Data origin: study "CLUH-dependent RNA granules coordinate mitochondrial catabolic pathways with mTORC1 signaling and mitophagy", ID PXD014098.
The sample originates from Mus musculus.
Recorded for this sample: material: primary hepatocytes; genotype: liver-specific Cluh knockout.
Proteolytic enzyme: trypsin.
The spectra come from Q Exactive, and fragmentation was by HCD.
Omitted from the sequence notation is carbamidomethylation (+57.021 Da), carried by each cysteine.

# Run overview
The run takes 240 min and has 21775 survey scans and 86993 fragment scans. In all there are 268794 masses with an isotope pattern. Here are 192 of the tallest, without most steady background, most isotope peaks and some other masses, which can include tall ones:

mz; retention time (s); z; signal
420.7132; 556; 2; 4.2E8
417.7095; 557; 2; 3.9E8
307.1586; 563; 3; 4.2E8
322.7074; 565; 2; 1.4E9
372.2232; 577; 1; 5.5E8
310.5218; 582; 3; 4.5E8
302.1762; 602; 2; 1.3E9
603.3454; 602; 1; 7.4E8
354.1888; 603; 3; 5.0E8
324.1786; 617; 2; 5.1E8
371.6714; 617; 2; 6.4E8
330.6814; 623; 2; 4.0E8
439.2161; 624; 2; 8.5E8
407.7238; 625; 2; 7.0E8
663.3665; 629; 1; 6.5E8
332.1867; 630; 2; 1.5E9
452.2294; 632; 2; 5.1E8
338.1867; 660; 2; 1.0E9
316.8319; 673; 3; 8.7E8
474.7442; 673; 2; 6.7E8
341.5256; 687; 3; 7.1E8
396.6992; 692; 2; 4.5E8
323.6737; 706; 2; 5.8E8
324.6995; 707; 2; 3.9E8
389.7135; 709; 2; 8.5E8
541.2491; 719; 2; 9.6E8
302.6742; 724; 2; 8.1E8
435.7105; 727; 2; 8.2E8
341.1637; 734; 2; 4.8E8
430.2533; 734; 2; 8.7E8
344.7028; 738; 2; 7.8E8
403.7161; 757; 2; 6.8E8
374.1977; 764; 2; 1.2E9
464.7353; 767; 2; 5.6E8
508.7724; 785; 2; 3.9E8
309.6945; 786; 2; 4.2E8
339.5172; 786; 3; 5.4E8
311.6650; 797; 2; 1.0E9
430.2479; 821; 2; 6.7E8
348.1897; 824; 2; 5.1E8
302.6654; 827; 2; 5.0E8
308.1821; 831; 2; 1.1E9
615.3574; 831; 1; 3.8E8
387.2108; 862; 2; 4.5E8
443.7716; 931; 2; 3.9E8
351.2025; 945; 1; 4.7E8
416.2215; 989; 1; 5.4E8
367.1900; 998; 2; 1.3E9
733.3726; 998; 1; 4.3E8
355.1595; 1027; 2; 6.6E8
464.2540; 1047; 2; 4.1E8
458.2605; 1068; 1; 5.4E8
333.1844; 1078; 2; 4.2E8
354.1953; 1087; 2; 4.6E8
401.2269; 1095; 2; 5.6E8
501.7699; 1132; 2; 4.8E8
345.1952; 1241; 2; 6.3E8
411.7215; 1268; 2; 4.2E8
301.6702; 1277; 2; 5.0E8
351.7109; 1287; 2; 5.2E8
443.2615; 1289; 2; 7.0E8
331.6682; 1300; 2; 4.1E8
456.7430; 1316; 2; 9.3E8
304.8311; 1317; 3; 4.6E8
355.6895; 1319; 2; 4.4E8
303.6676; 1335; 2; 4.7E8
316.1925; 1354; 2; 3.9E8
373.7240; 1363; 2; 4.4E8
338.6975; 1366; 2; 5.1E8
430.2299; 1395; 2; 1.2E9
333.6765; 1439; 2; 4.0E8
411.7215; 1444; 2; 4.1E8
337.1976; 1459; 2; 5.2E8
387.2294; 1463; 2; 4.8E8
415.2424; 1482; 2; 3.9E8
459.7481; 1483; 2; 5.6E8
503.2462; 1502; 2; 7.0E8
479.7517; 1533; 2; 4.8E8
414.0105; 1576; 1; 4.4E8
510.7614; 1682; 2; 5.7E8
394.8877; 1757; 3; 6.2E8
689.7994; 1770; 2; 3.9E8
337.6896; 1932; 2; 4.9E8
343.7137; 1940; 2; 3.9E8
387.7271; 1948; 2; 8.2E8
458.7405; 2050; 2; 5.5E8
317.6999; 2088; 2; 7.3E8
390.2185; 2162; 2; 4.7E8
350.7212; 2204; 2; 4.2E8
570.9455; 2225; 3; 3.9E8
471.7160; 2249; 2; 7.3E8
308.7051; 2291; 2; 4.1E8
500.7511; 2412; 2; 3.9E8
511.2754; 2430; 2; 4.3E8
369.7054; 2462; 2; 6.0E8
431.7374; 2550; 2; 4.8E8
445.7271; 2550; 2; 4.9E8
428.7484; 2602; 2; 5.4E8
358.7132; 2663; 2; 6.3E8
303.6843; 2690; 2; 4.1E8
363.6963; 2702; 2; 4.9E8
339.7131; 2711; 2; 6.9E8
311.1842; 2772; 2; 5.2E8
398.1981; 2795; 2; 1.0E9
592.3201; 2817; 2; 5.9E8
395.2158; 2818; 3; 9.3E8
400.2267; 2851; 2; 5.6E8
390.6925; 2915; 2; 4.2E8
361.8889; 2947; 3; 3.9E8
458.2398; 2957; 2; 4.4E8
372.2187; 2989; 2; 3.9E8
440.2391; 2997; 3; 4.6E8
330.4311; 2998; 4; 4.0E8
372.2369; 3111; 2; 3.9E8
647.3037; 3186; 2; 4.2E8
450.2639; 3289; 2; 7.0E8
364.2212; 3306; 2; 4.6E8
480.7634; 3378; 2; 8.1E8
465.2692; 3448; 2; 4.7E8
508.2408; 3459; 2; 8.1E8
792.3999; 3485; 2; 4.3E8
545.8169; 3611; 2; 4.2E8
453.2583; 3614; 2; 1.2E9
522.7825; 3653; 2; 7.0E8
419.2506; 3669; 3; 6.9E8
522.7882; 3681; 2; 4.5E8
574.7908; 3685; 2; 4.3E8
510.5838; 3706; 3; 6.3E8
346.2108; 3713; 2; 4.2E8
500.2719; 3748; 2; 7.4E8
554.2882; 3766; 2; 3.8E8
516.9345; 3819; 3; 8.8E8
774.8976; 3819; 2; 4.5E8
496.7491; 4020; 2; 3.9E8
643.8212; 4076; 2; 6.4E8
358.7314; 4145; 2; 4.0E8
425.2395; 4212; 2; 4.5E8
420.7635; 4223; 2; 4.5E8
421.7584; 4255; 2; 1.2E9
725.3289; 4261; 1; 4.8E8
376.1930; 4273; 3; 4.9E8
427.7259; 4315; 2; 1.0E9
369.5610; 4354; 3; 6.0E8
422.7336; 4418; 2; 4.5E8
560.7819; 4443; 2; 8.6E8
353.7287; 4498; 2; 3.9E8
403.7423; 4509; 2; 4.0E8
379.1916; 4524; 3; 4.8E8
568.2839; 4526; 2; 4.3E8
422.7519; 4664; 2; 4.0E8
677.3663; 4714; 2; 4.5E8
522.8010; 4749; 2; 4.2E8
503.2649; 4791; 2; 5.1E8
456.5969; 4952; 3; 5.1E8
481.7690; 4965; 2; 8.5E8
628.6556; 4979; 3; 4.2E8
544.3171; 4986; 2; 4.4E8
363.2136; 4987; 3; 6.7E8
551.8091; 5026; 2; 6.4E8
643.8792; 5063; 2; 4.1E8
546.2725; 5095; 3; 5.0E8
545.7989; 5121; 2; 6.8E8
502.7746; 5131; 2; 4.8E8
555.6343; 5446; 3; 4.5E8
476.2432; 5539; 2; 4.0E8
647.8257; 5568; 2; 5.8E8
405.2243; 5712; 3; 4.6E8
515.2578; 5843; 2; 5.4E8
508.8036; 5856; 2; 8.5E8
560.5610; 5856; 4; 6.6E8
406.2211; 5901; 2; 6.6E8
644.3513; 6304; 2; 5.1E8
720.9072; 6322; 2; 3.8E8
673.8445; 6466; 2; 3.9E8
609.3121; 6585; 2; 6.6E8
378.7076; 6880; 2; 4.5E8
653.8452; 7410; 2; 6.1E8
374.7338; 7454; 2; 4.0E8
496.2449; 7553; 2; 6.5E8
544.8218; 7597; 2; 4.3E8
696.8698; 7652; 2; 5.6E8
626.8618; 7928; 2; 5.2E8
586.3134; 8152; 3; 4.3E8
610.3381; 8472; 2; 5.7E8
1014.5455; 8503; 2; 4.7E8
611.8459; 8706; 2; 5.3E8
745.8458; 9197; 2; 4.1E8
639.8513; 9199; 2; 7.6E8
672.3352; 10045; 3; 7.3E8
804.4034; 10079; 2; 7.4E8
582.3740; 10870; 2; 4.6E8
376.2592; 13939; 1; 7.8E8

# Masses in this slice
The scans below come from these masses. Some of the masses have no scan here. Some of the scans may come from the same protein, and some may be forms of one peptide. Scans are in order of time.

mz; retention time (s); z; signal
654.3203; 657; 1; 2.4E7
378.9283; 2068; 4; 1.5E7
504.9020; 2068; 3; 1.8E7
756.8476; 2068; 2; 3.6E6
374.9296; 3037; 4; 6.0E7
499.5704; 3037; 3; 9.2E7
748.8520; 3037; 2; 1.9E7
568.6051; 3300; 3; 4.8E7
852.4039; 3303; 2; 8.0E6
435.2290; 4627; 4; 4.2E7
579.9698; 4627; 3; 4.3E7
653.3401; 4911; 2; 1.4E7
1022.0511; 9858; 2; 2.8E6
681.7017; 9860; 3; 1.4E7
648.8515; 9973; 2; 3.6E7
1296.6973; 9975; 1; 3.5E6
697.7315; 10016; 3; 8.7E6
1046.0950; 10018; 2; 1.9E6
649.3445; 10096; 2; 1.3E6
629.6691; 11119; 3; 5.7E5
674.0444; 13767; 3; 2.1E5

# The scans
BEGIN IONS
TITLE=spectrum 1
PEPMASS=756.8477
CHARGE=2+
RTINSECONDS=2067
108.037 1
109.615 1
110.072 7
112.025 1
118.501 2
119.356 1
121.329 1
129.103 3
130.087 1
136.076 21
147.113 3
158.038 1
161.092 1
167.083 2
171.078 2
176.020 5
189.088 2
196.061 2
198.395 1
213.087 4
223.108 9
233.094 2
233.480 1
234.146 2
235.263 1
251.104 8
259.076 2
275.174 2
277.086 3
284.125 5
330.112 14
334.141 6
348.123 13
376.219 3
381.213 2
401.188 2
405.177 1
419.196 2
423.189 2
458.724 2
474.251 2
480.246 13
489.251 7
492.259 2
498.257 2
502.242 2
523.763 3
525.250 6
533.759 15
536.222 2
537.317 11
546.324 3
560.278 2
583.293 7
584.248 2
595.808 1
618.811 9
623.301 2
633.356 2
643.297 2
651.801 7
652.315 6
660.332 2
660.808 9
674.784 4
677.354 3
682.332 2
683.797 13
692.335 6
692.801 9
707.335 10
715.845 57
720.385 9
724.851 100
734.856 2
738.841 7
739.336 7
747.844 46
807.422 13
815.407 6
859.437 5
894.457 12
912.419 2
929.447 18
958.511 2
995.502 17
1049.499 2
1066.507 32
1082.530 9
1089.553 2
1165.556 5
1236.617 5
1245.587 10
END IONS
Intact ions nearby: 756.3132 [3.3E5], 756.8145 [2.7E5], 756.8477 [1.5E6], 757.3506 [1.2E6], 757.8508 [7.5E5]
Peak annotations: 147.11 is y1; 234.15 is y2; 381.21 is y3; 537.32 is y4; 815.41 is y6; 929.45 is y7; 1066.51 is y8; 533.76 is y8++; 583.29 is y9++; 1236.62 is y10; 618.81 is y10++; 692.34 is y11++; 277.09 is b2; 348.12 is b3; 584.25 is b5; 683.80 is b11++; 129.10 is y1-H2O; 130.09 is y1-NH3; 912.42 is y7-NH3; 525.25 is y8-NH3++; 660.33 is y11-CH4SO++; 213.09 is b2-CH4SO; 259.08 is b2-H2O; 284.13 is b3-CH4SO; 330.11 is b3-H2O; 724.85 is precursor-CH4SO++; 747.84 is precursor-H2O++; 110.07 is H immonium; 136.08 is Y immonium
Call: EM(ox)AVHNYDRFSK (prob. 99%)
Protein: Microsomal triglyceride transfer protein large subunit (Mttp, O08601)

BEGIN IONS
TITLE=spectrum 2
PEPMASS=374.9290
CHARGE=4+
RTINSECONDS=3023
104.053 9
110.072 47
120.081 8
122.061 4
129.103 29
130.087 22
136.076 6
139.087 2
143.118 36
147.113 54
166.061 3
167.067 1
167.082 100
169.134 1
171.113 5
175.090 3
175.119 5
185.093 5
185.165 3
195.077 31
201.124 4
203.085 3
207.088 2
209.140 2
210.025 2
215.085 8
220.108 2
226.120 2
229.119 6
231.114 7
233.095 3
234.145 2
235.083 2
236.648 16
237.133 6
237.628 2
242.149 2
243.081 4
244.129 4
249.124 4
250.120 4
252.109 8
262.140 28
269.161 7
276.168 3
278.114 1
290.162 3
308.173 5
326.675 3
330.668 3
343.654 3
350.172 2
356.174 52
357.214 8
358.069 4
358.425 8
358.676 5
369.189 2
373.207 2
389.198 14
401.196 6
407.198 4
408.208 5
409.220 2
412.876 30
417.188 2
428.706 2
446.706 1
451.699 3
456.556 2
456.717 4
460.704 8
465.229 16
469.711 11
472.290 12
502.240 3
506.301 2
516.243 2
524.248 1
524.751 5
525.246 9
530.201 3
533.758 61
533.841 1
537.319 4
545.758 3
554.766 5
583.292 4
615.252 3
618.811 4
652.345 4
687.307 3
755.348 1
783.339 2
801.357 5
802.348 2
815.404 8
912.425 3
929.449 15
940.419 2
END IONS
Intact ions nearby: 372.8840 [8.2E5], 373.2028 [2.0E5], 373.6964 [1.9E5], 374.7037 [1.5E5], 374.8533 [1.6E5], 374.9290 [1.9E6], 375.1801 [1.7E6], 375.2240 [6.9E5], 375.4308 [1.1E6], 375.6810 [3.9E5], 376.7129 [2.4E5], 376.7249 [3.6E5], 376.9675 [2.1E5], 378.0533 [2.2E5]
Compared with scan 1, this peptide measures about 15.99 Da lighter. The peaks in common include that scan's y1, y2, y4, y6, y7, y8++, y9++ and y10++.
Peak annotations: 147.11 is y1; 234.15 is y2; 537.32 is y4; 269.16 is y4++; 652.35 is y5; 326.68 is y5++; 815.40 is y6; 408.21 is y6++; 929.45 is y7; 465.23 is y7++; 533.76 is y8++; 356.17 is y8+++; 583.29 is y9++; 389.20 is y9+++; 618.81 is y10++; 412.88 is y10+++; 456.56 is y11+++; 129.10 is y1-H2O; 130.09 is y1-NH3; 912.43 is y7-NH3; 456.72 is y7-NH3++; 524.75 is y8-H2O++; 525.25 is y8-NH3++; 243.08 is b2-H2O; 233.10 is a2; 143.12 is internal AV-CO; 171.11 is internal AV; 175.09 is internal MA-CO; 203.09 is internal MA; 250.12 is internal NY-CO; 252.11 is internal HN; 278.11 is internal NY; 308.17 is internal AVH; 530.20 is internal HNYD; 104.05 is M immonium; 110.07 is H immonium; 120.08 is F immonium; 136.08 is Y immonium
Call: EMAVHNYDRFSK (prob. 99%)
Protein: Microsomal triglyceride transfer protein large subunit (Mttp, O08601)

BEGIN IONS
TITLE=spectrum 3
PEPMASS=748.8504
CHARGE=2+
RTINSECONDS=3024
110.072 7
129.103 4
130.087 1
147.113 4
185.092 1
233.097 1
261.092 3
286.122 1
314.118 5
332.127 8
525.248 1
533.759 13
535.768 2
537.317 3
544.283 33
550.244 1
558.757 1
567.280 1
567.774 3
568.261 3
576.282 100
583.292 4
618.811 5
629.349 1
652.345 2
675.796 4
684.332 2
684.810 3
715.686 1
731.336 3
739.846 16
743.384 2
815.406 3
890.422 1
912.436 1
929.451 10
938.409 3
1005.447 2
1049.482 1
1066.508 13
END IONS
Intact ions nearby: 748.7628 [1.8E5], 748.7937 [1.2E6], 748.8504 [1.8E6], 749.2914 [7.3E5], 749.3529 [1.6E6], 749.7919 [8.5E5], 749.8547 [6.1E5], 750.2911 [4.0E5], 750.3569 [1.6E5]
Same neutral mass as scan 2, in a different charge state and at about the same time. Shared peaks include that scan's y1, y4, y5, y6, y7, y8++, y9++ and y10++.
Peak annotations: 147.11 is y1; 537.32 is y4; 652.35 is y5; 815.41 is y6; 929.45 is y7; 1066.51 is y8; 533.76 is y8++; 583.29 is y9++; 618.81 is y10++; 684.33 is y11++; 261.09 is b2; 332.13 is b3; 568.26 is b5; 558.76 is b9++; 675.80 is b11++; 129.10 is y1-H2O; 130.09 is y1-NH3; 912.44 is y7-NH3; 1049.48 is y8-NH3; 525.25 is y8-NH3++; 314.12 is b3-H2O; 550.24 is b5-H2O; 233.10 is a2; 739.85 is precursor-H2O++; 110.07 is H immonium
Call: EMAVHNYDRFSK (prob. 99%)
Protein: Microsomal triglyceride transfer protein large subunit (Mttp, O08601)

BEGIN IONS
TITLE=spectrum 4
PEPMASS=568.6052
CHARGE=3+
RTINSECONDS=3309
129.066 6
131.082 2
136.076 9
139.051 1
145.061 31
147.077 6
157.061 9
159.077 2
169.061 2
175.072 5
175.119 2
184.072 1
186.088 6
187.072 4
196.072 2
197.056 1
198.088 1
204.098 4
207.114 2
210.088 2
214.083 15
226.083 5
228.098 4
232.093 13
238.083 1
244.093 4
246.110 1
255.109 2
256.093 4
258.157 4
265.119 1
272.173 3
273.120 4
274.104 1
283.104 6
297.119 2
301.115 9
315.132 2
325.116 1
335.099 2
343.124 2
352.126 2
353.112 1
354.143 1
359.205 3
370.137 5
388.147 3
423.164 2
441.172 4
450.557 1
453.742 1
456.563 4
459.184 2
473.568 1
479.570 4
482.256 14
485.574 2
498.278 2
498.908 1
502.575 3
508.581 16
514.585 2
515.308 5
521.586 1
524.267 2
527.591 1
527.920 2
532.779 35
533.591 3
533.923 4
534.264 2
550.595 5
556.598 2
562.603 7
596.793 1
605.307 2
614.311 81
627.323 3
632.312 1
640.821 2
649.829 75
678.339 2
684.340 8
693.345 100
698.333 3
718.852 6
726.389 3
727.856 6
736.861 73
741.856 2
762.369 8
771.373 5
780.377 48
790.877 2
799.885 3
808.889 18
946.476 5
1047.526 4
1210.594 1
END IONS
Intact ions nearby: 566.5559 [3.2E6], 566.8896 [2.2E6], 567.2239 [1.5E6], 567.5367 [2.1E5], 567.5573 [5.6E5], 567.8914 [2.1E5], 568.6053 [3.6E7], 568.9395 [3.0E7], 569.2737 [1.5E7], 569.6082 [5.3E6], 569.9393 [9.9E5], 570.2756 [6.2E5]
Peak annotations: 175.12 is y1; 272.17 is y2; 359.21 is y3; 515.31 is y4; 258.16 is y4++; 453.74 is y7++; 482.26 is y8++; 532.78 is y9++; 614.31 is y10++; 649.83 is y11++; 693.35 is y12++; 736.86 is y13++; 780.38 is y14++; 808.89 is y15++; 145.06 is b2; 232.09 is b3; 498.28 is y4-NH3; 627.32 is y5-NH3; 726.39 is y6-NH3; 946.48 is y8-NH3; 1047.53 is y9-NH3; 524.27 is y9-NH3++; 1210.59 is y10-NH3; 605.31 is y10-H2O++; 640.82 is y11-H2O++; 684.34 is y12-H2O++; 727.86 is y13-H2O++; 771.37 is y14-H2O++; 799.89 is y15-H2O++; 214.08 is b3-H2O; 301.12 is b4-H2O; 388.15 is b5-H2O; 459.18 is b6-H2O; 204.10 is a3; 562.60 is precursor-H2O+++; 131.08 is internal SA-CO; 147.08 is internal SS-CO; 157.06 is internal SS-H2O; 159.08 is internal SA; 175.07 is internal SS; 228.10 is internal SSA-H2O; 246.11 is internal SSA; 265.12 is internal YT; 136.08 is Y immonium
Call: SGSSSAYTGYVERSPR (prob. 99%)
Protein: Microsomal triglyceride transfer protein large subunit (Mttp, O08601)

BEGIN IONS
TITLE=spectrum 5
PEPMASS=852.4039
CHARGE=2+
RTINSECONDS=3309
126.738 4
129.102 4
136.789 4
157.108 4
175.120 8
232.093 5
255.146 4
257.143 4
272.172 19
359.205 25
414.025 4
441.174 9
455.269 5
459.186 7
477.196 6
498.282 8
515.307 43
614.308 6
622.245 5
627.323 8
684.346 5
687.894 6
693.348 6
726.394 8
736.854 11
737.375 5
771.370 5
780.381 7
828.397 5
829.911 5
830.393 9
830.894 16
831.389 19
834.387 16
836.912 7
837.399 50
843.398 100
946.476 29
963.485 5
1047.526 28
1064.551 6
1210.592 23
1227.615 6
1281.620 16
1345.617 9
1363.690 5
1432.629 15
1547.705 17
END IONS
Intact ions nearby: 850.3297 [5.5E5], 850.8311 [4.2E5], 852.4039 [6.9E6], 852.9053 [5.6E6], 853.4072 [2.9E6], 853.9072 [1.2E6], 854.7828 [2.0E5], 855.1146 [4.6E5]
The same neutral mass as scan 4, at another charge and at about the same time. Recurring here: that scan's y1, y2, y3, y4, y10++, y12++, y13++ and y14++.
Peak annotations: 175.12 is y1; 272.17 is y2; 359.21 is y3; 515.31 is y4; 1064.55 is y9; 1227.62 is y10; 614.31 is y10++; 693.35 is y12++; 736.85 is y13++; 780.38 is y14++; 232.09 is b3; 477.20 is b6; 1345.62 is b13; 1432.63 is b14; 157.11 is y1-H2O; 255.15 is y2-NH3; 498.28 is y4-NH3; 627.32 is y5-NH3; 726.39 is y6-NH3; 946.48 is y8-NH3; 1047.53 is y9-NH3; 1210.59 is y10-NH3; 1281.62 is y11-NH3; 684.35 is y12-H2O++; 771.37 is y14-H2O++; 459.19 is b6-H2O; 622.25 is b7-H2O; 843.40 is precursor-H2O++
Call: SGSSSAYTGYVERSPR (prob. 99%)
Protein: Microsomal triglyceride transfer protein large subunit (Mttp, O08601)

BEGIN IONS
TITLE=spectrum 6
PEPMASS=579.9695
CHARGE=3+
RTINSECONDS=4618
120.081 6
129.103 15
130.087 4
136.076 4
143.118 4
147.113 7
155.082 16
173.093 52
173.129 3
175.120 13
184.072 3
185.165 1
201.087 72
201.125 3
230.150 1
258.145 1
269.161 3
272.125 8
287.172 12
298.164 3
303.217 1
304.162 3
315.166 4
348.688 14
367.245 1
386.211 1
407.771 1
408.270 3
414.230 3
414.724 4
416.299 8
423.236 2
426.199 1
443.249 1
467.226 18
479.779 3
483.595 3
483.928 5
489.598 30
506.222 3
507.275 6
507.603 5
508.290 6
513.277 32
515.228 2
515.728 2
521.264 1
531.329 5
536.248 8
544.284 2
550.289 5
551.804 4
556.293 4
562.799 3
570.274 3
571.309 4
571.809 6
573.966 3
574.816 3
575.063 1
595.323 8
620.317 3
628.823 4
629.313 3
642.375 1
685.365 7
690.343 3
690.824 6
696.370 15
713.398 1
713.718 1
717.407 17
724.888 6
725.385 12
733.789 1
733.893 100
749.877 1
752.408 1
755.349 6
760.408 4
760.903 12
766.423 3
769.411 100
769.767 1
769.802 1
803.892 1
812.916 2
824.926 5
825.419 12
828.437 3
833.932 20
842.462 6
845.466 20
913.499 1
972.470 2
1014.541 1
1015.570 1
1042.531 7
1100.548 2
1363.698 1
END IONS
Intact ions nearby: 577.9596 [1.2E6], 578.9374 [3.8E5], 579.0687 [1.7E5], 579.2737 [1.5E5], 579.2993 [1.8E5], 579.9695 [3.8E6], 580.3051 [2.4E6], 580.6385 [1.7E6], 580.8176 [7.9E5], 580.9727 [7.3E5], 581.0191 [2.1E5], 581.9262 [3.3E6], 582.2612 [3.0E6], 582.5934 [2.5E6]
Peak annotations: 175.12 is y1; 304.16 is y2; 467.23 is y3; 595.32 is y4; 298.16 is y4++; 696.37 is y5; 348.69 is y5++; 825.42 is y6; 1100.55 is y8; 628.82 is y9++; 685.37 is y10++; 733.89 is y11++; 489.60 is y11+++; 769.41 is y12++; 513.28 is y12+++; 833.93 is y13++; 556.29 is y13+++; 201.09 is b2; 272.13 is b3; 766.42 is b7; 913.50 is b8; 1042.53 is b9; 620.32 is y9-NH3++; 724.89 is y11-H2O++; 725.39 is y11-NH3++; 760.41 is y12-H2O++; 760.90 is y12-NH3++; 824.93 is y13-H2O++; 173.09 is a2; 1014.54 is a9; 573.97 is precursor-H2O+++; 230.15 is internal TK; 367.25 is internal PLR; 642.38 is internal PLRQF; 120.08 is F immonium; 136.08 is Y immonium
Call: AEAPLRQFETKYER (prob. 99%)
Protein: Microsomal triglyceride transfer protein large subunit (Mttp, O08601)
Another precursor seems to contribute: GSGIQWDLRK/2 at m/z 580.32, with 147.11 is y1; 303.22 is y2; 315.17 is b4; 416.30 is y3; 531.33 is y4; 717.41 is y5; 845.47 is y6; 1015.57 is y8

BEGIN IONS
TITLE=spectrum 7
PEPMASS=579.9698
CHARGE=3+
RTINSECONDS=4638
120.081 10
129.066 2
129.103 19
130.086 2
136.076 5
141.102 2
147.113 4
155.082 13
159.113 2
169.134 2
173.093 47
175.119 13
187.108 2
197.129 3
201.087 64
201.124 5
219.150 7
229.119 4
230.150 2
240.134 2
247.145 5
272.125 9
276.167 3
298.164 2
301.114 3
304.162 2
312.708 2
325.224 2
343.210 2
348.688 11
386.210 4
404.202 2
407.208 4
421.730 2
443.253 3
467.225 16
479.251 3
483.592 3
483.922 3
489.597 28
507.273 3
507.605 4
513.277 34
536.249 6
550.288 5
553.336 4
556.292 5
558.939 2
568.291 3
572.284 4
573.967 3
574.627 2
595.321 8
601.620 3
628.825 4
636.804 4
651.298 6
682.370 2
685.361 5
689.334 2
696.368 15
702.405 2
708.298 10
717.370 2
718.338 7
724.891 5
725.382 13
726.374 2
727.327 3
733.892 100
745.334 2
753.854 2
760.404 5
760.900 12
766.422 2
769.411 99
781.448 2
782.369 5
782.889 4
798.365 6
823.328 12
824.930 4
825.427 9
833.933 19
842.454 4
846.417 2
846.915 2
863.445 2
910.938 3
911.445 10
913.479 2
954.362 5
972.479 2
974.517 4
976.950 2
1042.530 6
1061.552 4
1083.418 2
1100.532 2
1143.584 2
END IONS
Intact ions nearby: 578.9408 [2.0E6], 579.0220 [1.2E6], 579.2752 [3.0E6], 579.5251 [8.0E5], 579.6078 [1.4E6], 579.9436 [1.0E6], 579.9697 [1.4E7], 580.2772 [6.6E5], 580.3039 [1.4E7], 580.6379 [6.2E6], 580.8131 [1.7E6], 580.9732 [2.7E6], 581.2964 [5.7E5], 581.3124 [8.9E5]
Same precursor as scan 6 and at about the same time. The peaks in common include that scan's y9++, y10++, y11++, y11+++, y12++, y12+++, y13++ and y13+++.
Peak annotations: 175.12 is y1; 304.16 is y2; 467.23 is y3; 595.32 is y4; 298.16 is y4++; 696.37 is y5; 348.69 is y5++; 972.48 is y7; 1100.53 is y8; 628.83 is y9++; 685.36 is y10++; 733.89 is y11++; 489.60 is y11+++; 769.41 is y12++; 513.28 is y12+++; 833.93 is y13++; 556.29 is y13+++; 201.09 is b2; 272.13 is b3; 766.42 is b7; 1042.53 is b9; 1143.58 is b10; 404.20 is y6-H2O++; 724.89 is y11-H2O++; 725.38 is y11-NH3++; 760.40 is y12-H2O++; 760.90 is y12-NH3++; 824.93 is y13-H2O++; 825.43 is y13-NH3++; 173.09 is a2; 573.97 is precursor-H2O+++; 230.15 is internal TK; 120.08 is F immonium; 136.08 is Y immonium
Call: AEAPLRQFETKYER (prob. 99%)
Protein: Microsomal triglyceride transfer protein large subunit (Mttp, O08601)
Another precursor seems to contribute: VEKPVVEMDGDEMTR/3 at m/z 578.94, with 229.12 is b2; 276.17 is y2; 407.21 is y3; 536.25 is y4; 553.34 is b5; 708.30 is y6; 781.45 is b7; 823.33 is y7; 954.36 is y8

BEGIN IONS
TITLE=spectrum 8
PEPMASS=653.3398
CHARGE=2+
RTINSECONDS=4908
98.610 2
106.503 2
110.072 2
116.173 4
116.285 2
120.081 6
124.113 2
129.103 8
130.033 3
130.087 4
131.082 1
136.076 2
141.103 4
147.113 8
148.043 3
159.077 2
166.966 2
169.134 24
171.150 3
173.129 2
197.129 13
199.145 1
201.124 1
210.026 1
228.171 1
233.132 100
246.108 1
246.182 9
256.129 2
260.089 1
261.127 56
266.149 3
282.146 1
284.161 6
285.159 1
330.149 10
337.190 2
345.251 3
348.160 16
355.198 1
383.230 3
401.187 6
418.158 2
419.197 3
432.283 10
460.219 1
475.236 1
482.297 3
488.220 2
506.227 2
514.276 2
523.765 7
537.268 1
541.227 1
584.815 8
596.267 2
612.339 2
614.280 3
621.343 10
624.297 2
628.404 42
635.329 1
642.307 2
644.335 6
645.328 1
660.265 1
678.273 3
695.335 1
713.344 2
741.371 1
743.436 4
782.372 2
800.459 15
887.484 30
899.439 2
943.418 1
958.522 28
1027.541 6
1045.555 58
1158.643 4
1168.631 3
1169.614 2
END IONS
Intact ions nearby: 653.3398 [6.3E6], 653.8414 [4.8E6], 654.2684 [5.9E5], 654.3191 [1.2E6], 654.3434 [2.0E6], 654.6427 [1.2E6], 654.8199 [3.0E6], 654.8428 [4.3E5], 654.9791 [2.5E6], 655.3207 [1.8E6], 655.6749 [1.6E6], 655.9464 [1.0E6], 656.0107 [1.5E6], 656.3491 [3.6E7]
Peak annotations: 147.11 is y1; 246.18 is y2; 345.25 is y3; 432.28 is y4; 628.40 is y6; 743.44 is y7; 800.46 is y8; 887.48 is y9; 958.52 is y10; 1045.56 is y11; 1158.64 is y12; 261.13 is b2; 348.16 is b3; 419.20 is b4; 506.23 is b5; 678.27 is b7; 129.10 is y1-H2O; 130.09 is y1-NH3; 228.17 is y2-H2O; 1027.54 is y11-H2O; 514.28 is y11-H2O++; 197.13 is b2-CH4SO; 284.16 is b3-CH4SO; 330.15 is b3-H2O; 355.20 is b4-CH4SO; 401.19 is b4-H2O; 488.22 is b5-H2O; 614.28 is b7-CH4SO; 660.27 is b7-H2O; 943.42 is b10-H2O; 233.13 is a2; 621.34 is precursor-CH4SO++; 644.34 is precursor-H2O++; 131.08 is internal SA-CO; 159.08 is internal SA; 171.15 is internal VV-CO; 173.13 is internal LS-CO; 199.15 is internal VV; 201.12 is internal LS; 246.11 is internal SAS; 260.09 is internal SGD; 383.23 is internal PVSV; 482.30 is internal PVSVV
Call: M(ox)LSASGDPVSVVK (prob. 99%)
Protein: Microsomal triglyceride transfer protein large subunit (Mttp, O08601)

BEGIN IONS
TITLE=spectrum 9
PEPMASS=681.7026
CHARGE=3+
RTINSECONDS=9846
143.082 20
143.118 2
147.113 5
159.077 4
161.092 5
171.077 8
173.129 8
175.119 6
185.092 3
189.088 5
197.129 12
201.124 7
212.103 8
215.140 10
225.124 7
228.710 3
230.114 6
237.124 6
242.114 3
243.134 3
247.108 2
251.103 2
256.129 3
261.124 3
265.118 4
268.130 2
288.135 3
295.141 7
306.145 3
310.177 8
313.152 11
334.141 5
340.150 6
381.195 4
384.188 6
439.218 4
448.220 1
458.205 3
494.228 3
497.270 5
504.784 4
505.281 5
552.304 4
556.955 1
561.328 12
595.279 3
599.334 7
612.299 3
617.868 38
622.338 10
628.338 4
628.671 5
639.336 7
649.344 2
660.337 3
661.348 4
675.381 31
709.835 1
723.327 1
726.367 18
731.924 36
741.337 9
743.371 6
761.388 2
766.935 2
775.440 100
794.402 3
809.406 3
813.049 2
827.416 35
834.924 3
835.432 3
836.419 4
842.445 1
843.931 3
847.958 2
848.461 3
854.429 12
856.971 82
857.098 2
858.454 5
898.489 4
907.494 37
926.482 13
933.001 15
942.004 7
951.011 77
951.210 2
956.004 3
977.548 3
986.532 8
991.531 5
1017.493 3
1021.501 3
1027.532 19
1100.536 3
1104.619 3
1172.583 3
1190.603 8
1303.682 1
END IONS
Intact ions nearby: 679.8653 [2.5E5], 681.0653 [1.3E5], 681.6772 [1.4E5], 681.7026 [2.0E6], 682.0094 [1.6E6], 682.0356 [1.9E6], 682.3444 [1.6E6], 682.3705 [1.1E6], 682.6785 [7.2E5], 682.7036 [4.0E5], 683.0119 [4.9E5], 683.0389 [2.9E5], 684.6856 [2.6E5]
Peak annotations: 175.12 is y1; 504.78 is y9++; 561.33 is y10++; 617.87 is y11++; 675.38 is y12++; 731.92 is y13++; 775.44 is y14++; 856.97 is y15++; 907.49 is y16++; 951.01 is y17++; 986.53 is y18++; 143.08 is b2; 230.11 is b3; 494.23 is b5; 991.53 is y9-NH3; 1104.62 is y10-NH3; 848.46 is y15-NH3++; 898.49 is y16-H2O++; 942.00 is y17-H2O++; 212.10 is b3-H2O; 313.15 is b4-H2O; 926.48 is b18-NH3++; 159.08 is internal AS; 161.09 is internal ST-CO; 171.08 is internal ST-H2O; 173.13 is internal SL-CO; 189.09 is internal ST; 201.12 is internal SL; 237.12 is internal TY-CO; 247.11 is internal TY-H2O; 251.10 is internal YS; 265.12 is internal TY
Call: AASTYSLDILYSGSGILRR (prob. 99%)
Protein: Microsomal triglyceride transfer protein large subunit (Mttp, O08601)
Another precursor seems to contribute: EIDPGTQLYTVTSSLEYK/3 at m/z 682.01, with 147.11 is y1; 243.13 is b2; 310.18 is y2; 439.22 is y3; 552.30 is y4; 639.34 is y5; 726.37 is y6; 827.42 is y7; 854.43 is b8; 1017.49 is b9; 1027.53 is y9; 1190.60 is y10; 1303.68 is y11

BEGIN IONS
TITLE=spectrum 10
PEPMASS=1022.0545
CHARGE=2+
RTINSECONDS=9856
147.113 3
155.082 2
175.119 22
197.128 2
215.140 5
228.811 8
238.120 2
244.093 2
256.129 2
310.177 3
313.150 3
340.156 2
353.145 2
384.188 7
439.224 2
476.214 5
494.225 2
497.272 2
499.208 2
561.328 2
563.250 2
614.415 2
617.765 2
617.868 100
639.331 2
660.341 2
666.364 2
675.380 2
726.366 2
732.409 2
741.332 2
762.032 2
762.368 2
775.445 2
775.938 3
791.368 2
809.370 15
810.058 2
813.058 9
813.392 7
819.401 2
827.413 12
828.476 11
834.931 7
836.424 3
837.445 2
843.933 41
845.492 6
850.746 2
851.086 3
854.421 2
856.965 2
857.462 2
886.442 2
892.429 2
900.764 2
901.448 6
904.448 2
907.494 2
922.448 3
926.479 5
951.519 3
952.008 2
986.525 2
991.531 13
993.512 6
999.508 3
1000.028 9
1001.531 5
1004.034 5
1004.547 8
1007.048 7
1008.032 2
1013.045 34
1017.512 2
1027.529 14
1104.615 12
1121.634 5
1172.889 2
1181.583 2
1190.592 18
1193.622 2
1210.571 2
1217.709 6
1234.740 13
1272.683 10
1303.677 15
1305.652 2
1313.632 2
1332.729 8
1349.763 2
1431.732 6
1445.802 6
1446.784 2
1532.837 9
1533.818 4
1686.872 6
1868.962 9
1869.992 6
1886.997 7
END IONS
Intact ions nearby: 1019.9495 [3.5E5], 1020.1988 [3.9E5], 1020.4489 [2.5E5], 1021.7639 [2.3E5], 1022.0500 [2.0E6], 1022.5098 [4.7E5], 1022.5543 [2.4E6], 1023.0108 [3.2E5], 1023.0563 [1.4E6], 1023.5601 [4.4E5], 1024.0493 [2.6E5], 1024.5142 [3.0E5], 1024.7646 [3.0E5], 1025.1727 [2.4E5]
Same neutral mass as scan 9, at another charge and at about the same time. Recurring here: that scan's y1, y10++, y11++, y12++, y14++, y15++, y16++ and y18++.
Peak annotations: 175.12 is y1; 614.42 is y5; 845.49 is y8; 1121.63 is y10; 561.33 is y10++; 1234.74 is y11; 617.87 is y11++; 1349.76 is y12; 675.38 is y12++; 775.45 is y14++; 856.97 is y15++; 907.49 is y16++; 986.53 is y18++; 494.23 is b5; 809.37 is b8; 922.45 is b9; 1868.96 is b18; 828.48 is y8-NH3; 991.53 is y9-NH3; 1104.62 is y10-NH3; 1217.71 is y11-NH3; 1332.73 is y12-NH3; 666.36 is y12-H2O++; 1445.80 is y13-NH3; 1532.84 is y14-NH3; 313.15 is b4-H2O; 476.21 is b5-H2O; 563.25 is b6-H2O; 791.37 is b8-H2O; 904.45 is b9-H2O; 1017.51 is b10-H2O; 926.48 is b18-NH3++; 1013.05 is precursor-H2O++; 857.46 is y15++ M+1
Call: AASTYSLDILYSGSGILRR (prob. 90%)
Protein: Microsomal triglyceride transfer protein large subunit (Mttp, O08601)
Another precursor seems to contribute: EIDPGTQLYTVTSSLEYK/2 at m/z 1022.51, with 147.11 is y1; 310.18 is y2; 639.33 is y5; 726.37 is y6; 827.41 is y7; 854.42 is b8; 1027.53 is y9; 1190.59 is y10; 1303.68 is y11; 1431.73 is y12

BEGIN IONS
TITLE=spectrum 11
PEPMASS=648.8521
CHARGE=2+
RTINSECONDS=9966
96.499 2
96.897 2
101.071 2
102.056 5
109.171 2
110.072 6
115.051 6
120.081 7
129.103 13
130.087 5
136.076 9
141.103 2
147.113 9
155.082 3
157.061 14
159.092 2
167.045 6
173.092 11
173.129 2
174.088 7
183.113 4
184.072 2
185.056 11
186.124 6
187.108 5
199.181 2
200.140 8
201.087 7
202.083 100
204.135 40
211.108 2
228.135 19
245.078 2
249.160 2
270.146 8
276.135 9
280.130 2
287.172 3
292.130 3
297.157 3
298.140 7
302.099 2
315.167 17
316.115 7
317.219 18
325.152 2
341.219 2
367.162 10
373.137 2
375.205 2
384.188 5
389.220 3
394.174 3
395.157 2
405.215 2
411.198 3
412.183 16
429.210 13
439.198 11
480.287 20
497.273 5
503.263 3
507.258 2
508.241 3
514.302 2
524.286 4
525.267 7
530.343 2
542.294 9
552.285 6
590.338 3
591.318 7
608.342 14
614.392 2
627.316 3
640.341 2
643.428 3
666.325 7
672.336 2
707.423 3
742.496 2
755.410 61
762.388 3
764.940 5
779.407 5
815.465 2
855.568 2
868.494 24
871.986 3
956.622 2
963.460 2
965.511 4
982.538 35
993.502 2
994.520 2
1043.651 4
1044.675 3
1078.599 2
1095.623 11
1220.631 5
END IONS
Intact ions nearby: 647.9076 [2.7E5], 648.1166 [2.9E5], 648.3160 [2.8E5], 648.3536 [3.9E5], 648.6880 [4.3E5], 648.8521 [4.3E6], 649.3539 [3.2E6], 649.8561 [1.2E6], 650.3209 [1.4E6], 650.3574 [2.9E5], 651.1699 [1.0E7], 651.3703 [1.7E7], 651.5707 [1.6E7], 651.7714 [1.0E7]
Peak annotations: 147.11 is y1; 204.14 is y2; 317.22 is y3; 480.29 is y4; 608.34 is y5; 755.41 is y6; 868.49 is y7; 982.54 is y8; 1095.62 is y9; 202.08 is b2; 315.17 is b3; 429.21 is b4; 542.29 is b5; 129.10 is y1-H2O; 130.09 is y1-NH3; 186.12 is y2-H2O; 187.11 is y2-NH3; 591.32 is y5-NH3; 965.51 is y8-NH3; 1078.60 is y9-NH3; 184.07 is b2-H2O; 185.06 is b2-NH3; 297.16 is b3-H2O; 298.14 is b3-NH3; 411.20 is b4-H2O; 412.18 is b4-NH3; 524.29 is b5-H2O; 525.27 is b5-NH3; 672.34 is b6-NH3; 963.46 is b8-NH3; 174.09 is a2; 287.17 is a3; 514.30 is a5; 640.34 is precursor-NH3++; 200.14 is internal NL-CO; 228.14 is internal NL; 276.14 is internal FQ; 292.13 is internal QY; 341.22 is internal LNI; 375.21 is internal NIF; 389.22 is internal IFQ; 405.22 is internal QYI; 439.20 is internal FQY; 503.26 is internal NIFQ; 552.29 is internal IFQY; 101.07 is Q immonium; 120.08 is F immonium; 136.08 is Y immonium
Call: SNLNIFQYIGK (prob. 99%)
Protein: Microsomal triglyceride transfer protein large subunit (Mttp, O08601)

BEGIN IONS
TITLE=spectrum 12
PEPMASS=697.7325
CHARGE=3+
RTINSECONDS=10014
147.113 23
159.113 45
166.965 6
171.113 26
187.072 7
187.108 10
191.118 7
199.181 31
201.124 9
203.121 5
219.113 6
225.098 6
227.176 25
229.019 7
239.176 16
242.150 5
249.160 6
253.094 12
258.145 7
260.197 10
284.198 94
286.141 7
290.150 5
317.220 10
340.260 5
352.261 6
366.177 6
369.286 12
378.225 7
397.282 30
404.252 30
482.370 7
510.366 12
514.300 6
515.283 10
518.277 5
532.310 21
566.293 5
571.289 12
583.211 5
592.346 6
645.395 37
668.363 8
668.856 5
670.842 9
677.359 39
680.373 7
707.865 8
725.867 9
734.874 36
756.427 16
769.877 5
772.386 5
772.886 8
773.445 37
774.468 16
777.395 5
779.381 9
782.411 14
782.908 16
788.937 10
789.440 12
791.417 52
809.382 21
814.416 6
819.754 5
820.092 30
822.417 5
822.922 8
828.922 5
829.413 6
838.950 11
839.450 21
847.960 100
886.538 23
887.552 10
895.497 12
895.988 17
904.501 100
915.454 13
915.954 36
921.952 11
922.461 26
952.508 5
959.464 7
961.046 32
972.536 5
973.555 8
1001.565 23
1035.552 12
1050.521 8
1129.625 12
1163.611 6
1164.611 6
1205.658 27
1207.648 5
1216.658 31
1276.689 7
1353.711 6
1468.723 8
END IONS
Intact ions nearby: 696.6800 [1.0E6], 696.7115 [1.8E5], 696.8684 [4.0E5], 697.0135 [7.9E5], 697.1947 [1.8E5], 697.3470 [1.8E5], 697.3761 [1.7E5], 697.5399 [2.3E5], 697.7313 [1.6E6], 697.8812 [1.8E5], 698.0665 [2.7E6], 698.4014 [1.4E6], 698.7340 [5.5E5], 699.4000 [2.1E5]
Peak annotations: 147.11 is y1; 260.20 is y2; 317.22 is y3; 159.11 is y3++; 404.25 is y4; 532.31 is y5; 645.40 is y6; 886.54 is y8; 1001.57 is y9; 1129.63 is y10; 1216.66 is y11; 1353.71 is y12; 677.36 is y12++; 734.87 is y13++; 791.42 is y14++; 847.96 is y15++; 904.50 is y16++; 961.05 is y17++; 171.11 is b2; 284.20 is b3; 397.28 is b4; 510.37 is b5; 1205.66 is b11; 514.30 is y5-H2O; 515.28 is y5-NH3; 258.15 is y5-NH3++; 756.43 is y7-NH3; 378.23 is y7-H2O++; 725.87 is y13-H2O++; 782.41 is y14-H2O++; 782.91 is y14-NH3++; 838.95 is y15-H2O++; 839.45 is y15-NH3++; 895.50 is y16-H2O++; 895.99 is y16-NH3++; 369.29 is a4; 482.37 is a5; 199.18 is internal LI-CO; 225.10 is internal HS; 227.18 is internal LI; 242.15 is internal IQ; 253.09 is internal DH; 340.26 is internal LIL; 366.18 is internal IDH
Call: GLILLIDHSQDIQLQSGLK (prob. 99%)
Protein: Microsomal triglyceride transfer protein large subunit (Mttp, O08601)

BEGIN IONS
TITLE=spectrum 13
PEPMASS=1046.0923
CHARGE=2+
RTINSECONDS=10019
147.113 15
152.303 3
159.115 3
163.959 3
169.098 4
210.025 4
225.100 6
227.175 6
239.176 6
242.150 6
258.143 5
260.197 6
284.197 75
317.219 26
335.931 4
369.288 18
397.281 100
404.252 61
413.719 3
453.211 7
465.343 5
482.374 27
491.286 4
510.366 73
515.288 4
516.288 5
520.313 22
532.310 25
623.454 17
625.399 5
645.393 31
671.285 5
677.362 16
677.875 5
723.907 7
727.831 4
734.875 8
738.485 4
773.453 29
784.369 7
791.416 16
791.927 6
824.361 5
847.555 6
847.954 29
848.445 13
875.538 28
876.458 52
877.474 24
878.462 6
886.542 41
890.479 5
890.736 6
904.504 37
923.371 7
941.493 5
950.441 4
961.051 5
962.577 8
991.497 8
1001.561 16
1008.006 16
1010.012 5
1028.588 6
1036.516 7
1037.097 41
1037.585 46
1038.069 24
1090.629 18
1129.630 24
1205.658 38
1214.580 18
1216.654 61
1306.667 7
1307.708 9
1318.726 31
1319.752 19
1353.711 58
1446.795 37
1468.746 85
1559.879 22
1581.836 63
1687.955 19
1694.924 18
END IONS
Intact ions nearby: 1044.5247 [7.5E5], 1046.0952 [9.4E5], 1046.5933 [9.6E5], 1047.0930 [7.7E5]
Same neutral mass as scan 12, at another charge and at about the same time. The peaks in common include scan 12's y11, y12, y12++, y13++, y14++, y15++, y16++ and y17++.
Peak annotations: 147.11 is y1; 260.20 is y2; 317.22 is y3; 404.25 is y4; 532.31 is y5; 645.39 is y6; 773.45 is y7; 886.54 is y8; 1001.56 is y9; 1129.63 is y10; 1216.65 is y11; 1353.71 is y12; 677.36 is y12++; 1468.75 is y13; 734.88 is y13++; 1581.84 is y14; 791.42 is y14++; 1694.92 is y15; 847.95 is y15++; 904.50 is y16++; 961.05 is y17++; 284.20 is b3; 397.28 is b4; 510.37 is b5; 623.45 is b6; 738.49 is b7; 875.54 is b8; 962.58 is b9; 1090.63 is b10; 1205.66 is b11; 1318.73 is b12; 1446.80 is b13; 723.91 is b13++; 1559.88 is b14; 1687.96 is b15; 515.29 is y5-NH3; 369.29 is a4; 482.37 is a5; 1037.10 is precursor-H2O++; 1037.59 is precursor-NH3++; 227.18 is internal LI; 242.15 is internal IQ; 258.14 is internal SGL
Call: GLILLIDHSQDIQLQSGLK (prob. 99%)
Protein: Microsomal triglyceride transfer protein large subunit (Mttp, O08601)
Another precursor seems to contribute: HSVESMITTLDPGMAPYIK/2 at m/z 1045.52, with 225.10 is b2; 453.21 is b4; 520.31 is y4; 671.29 is b6; 784.37 is b7; 991.50 is y9; 1214.58 is b11; 1306.67 is y12

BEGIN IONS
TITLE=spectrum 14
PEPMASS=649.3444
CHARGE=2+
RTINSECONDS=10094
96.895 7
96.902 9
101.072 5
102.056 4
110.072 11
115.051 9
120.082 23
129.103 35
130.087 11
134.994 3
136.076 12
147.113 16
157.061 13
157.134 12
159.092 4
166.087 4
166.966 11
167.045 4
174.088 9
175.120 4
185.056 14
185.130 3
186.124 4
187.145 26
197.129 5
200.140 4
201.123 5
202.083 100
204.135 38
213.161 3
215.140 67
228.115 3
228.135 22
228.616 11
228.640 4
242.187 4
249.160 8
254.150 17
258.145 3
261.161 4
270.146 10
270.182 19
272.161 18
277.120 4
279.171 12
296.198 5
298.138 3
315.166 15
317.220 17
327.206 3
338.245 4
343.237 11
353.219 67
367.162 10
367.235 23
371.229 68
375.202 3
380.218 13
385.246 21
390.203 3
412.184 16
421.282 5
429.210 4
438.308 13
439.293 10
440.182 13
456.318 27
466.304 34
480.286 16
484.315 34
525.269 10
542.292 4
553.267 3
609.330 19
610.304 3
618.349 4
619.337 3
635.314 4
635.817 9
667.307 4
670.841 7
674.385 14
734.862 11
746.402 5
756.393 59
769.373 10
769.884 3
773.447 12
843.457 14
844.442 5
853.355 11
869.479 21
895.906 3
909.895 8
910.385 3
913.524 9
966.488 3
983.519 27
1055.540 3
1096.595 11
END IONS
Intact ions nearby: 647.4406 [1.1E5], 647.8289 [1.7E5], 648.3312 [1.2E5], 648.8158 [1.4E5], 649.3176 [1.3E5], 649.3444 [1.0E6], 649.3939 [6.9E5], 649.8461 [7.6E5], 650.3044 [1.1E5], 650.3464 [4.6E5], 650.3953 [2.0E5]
Compared with scan 11, this peptide measures about 0.98 Da heavier. The peaks in common include scan 11's b2, b3, b4, b5, y1, y2, y3 and y4. Moved by the same mass: scan 11's y5 to 609.33, y6 to 756.39, y7 to 869.48, y8 to 983.52, y9 to 1096.60.
Peak annotations: 147.11 is y1; 204.14 is y2; 317.22 is y3; 480.29 is y4; 609.33 is y5; 756.39 is y6; 869.48 is y7; 983.52 is y8; 1096.60 is y9; 202.08 is b2; 315.17 is b3; 429.21 is b4; 542.29 is b5; 129.10 is y1-H2O; 130.09 is y1-NH3; 186.12 is y2-H2O; 966.49 is y8-NH3; 185.06 is b2-NH3; 298.14 is b3-NH3; 412.18 is b4-NH3; 525.27 is b5-NH3; 174.09 is a2; 375.20 is internal NIF; 390.20 is internal IFQ(deam); 440.18 is internal FQ(deam)Y; 553.27 is internal IFQ(deam)Y; 120.08 is F immonium; 136.08 is Y immonium
Call: SNLNIFQ(deam)YIGK (prob. 99%)
Protein: Microsomal triglyceride transfer protein large subunit (Mttp, O08601)

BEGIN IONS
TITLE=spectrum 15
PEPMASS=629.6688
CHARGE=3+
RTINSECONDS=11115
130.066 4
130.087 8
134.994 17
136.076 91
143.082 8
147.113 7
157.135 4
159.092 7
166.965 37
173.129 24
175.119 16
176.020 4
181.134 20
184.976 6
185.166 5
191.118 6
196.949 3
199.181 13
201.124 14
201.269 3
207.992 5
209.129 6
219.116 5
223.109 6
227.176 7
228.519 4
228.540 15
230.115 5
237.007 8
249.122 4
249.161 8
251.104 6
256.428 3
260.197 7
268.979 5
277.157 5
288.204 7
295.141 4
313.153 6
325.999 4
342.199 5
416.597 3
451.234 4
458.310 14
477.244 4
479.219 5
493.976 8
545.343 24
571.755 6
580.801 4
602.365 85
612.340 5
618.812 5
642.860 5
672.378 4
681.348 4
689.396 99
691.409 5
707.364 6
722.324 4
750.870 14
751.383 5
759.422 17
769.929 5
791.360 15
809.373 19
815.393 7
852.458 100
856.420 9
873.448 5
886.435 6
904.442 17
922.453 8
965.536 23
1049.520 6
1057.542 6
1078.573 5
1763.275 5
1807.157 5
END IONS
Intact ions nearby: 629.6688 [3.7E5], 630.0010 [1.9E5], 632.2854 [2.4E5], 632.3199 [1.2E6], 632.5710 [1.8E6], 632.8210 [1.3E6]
Relative to scan 9, this peptide measures about 156.10 Da lighter. Recurring here: scan 9's b2, b3 and y1.
Peak annotations: 175.12 is y1; 288.20 is y2; 458.31 is y4; 545.34 is y5; 602.37 is y6; 689.40 is y7; 852.46 is y8; 965.54 is y9; 143.08 is b2; 230.12 is b3; 809.37 is b8; 922.45 is b9; 313.15 is b4-H2O; 791.36 is b8-H2O; 904.44 is b9-H2O; 173.13 is internal SL-CO; 199.18 is internal IL-CO; 201.12 is internal SL; 223.11 is internal YS-CO; 227.18 is internal IL; 249.16 is internal LY-CO; 251.10 is internal YS; 277.16 is internal LY; 136.08 is Y immonium
Call: AASTYSLDILYSGSGILR (prob. 99%)
Protein: Microsomal triglyceride transfer protein large subunit (Mttp, O08601)

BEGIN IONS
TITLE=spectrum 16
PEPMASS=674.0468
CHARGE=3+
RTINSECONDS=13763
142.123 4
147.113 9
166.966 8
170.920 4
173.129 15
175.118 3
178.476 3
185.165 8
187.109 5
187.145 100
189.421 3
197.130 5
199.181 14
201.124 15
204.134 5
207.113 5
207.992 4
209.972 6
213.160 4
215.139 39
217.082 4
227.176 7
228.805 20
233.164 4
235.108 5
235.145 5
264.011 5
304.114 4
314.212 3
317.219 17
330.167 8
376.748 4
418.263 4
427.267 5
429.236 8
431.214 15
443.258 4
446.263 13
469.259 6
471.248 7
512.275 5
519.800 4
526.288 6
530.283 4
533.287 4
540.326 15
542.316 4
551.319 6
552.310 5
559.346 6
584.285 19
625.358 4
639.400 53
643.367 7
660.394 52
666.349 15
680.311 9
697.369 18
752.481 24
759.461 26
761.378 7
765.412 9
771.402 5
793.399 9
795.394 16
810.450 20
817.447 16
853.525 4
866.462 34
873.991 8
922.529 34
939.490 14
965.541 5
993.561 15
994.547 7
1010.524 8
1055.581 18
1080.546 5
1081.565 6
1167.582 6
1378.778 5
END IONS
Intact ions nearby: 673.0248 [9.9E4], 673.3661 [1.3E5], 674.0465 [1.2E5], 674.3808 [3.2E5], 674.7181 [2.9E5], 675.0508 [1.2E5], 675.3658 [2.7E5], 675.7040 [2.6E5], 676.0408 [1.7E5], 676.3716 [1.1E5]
Peak annotations: 147.11 is y1; 197.13 is y3++; 551.32 is y5; 666.35 is y6; 765.41 is y7; 866.46 is y8; 965.54 is y9; 1080.55 is y10; 1167.58 is y11; 540.33 is b5; 639.40 is b6; 752.48 is b7; 376.75 is b7++; 853.53 is b8; 427.27 is b8++; 1055.58 is b10; 817.45 is y16-NH3++; 418.26 is b8-H2O++; 922.53 is b9-H2O; 304.11 is internal TSD
Call: NRVAVVITSDVTVDASFVK (prob. 90%)
Protein: Microsomal triglyceride transfer protein large subunit (Mttp, O08601)

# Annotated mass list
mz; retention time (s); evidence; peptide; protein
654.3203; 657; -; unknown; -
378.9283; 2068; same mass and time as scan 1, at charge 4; EM(ox)AVHNYDRFSK; Mttp
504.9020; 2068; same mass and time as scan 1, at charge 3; EM(ox)AVHNYDRFSK; Mttp
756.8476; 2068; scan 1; EM(ox)AVHNYDRFSK; Mttp
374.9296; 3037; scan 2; EMAVHNYDRFSK; Mttp
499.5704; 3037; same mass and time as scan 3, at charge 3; EMAVHNYDRFSK; Mttp
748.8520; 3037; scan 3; EMAVHNYDRFSK; Mttp
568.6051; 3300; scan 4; SGSSSAYTGYVERSPR; Mttp
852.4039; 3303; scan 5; SGSSSAYTGYVERSPR; Mttp
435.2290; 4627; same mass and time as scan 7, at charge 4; AEAPLRQFETKYER; Mttp
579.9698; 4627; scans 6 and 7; AEAPLRQFETKYER; Mttp
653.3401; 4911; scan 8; M(ox)LSASGDPVSVVK; Mttp
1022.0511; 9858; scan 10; AASTYSLDILYSGSGILRR; Mttp
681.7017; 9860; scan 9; AASTYSLDILYSGSGILRR; Mttp
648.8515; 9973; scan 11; SNLNIFQYIGK; Mttp
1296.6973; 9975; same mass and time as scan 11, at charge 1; SNLNIFQYIGK; Mttp
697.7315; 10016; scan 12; GLILLIDHSQDIQLQSGLK; Mttp
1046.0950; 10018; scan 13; GLILLIDHSQDIQLQSGLK; Mttp
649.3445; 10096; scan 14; SNLNIFQ(deam)YIGK; Mttp
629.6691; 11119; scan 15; AASTYSLDILYSGSGILR; Mttp
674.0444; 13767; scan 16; NRVAVVITSDVTVDASFVK; Mttp

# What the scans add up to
- Scans 1, 2, 3, 4, 5, 6, 7, 8, 9, 10, 11, 12, 13, 14, 15 and 16: 9 peptides of Microsomal triglyceride transfer protein large subunit (Mttp, O08601). These scans cover residues 598-655, 716-747, 779-797 and 832-845 of its 894 residues.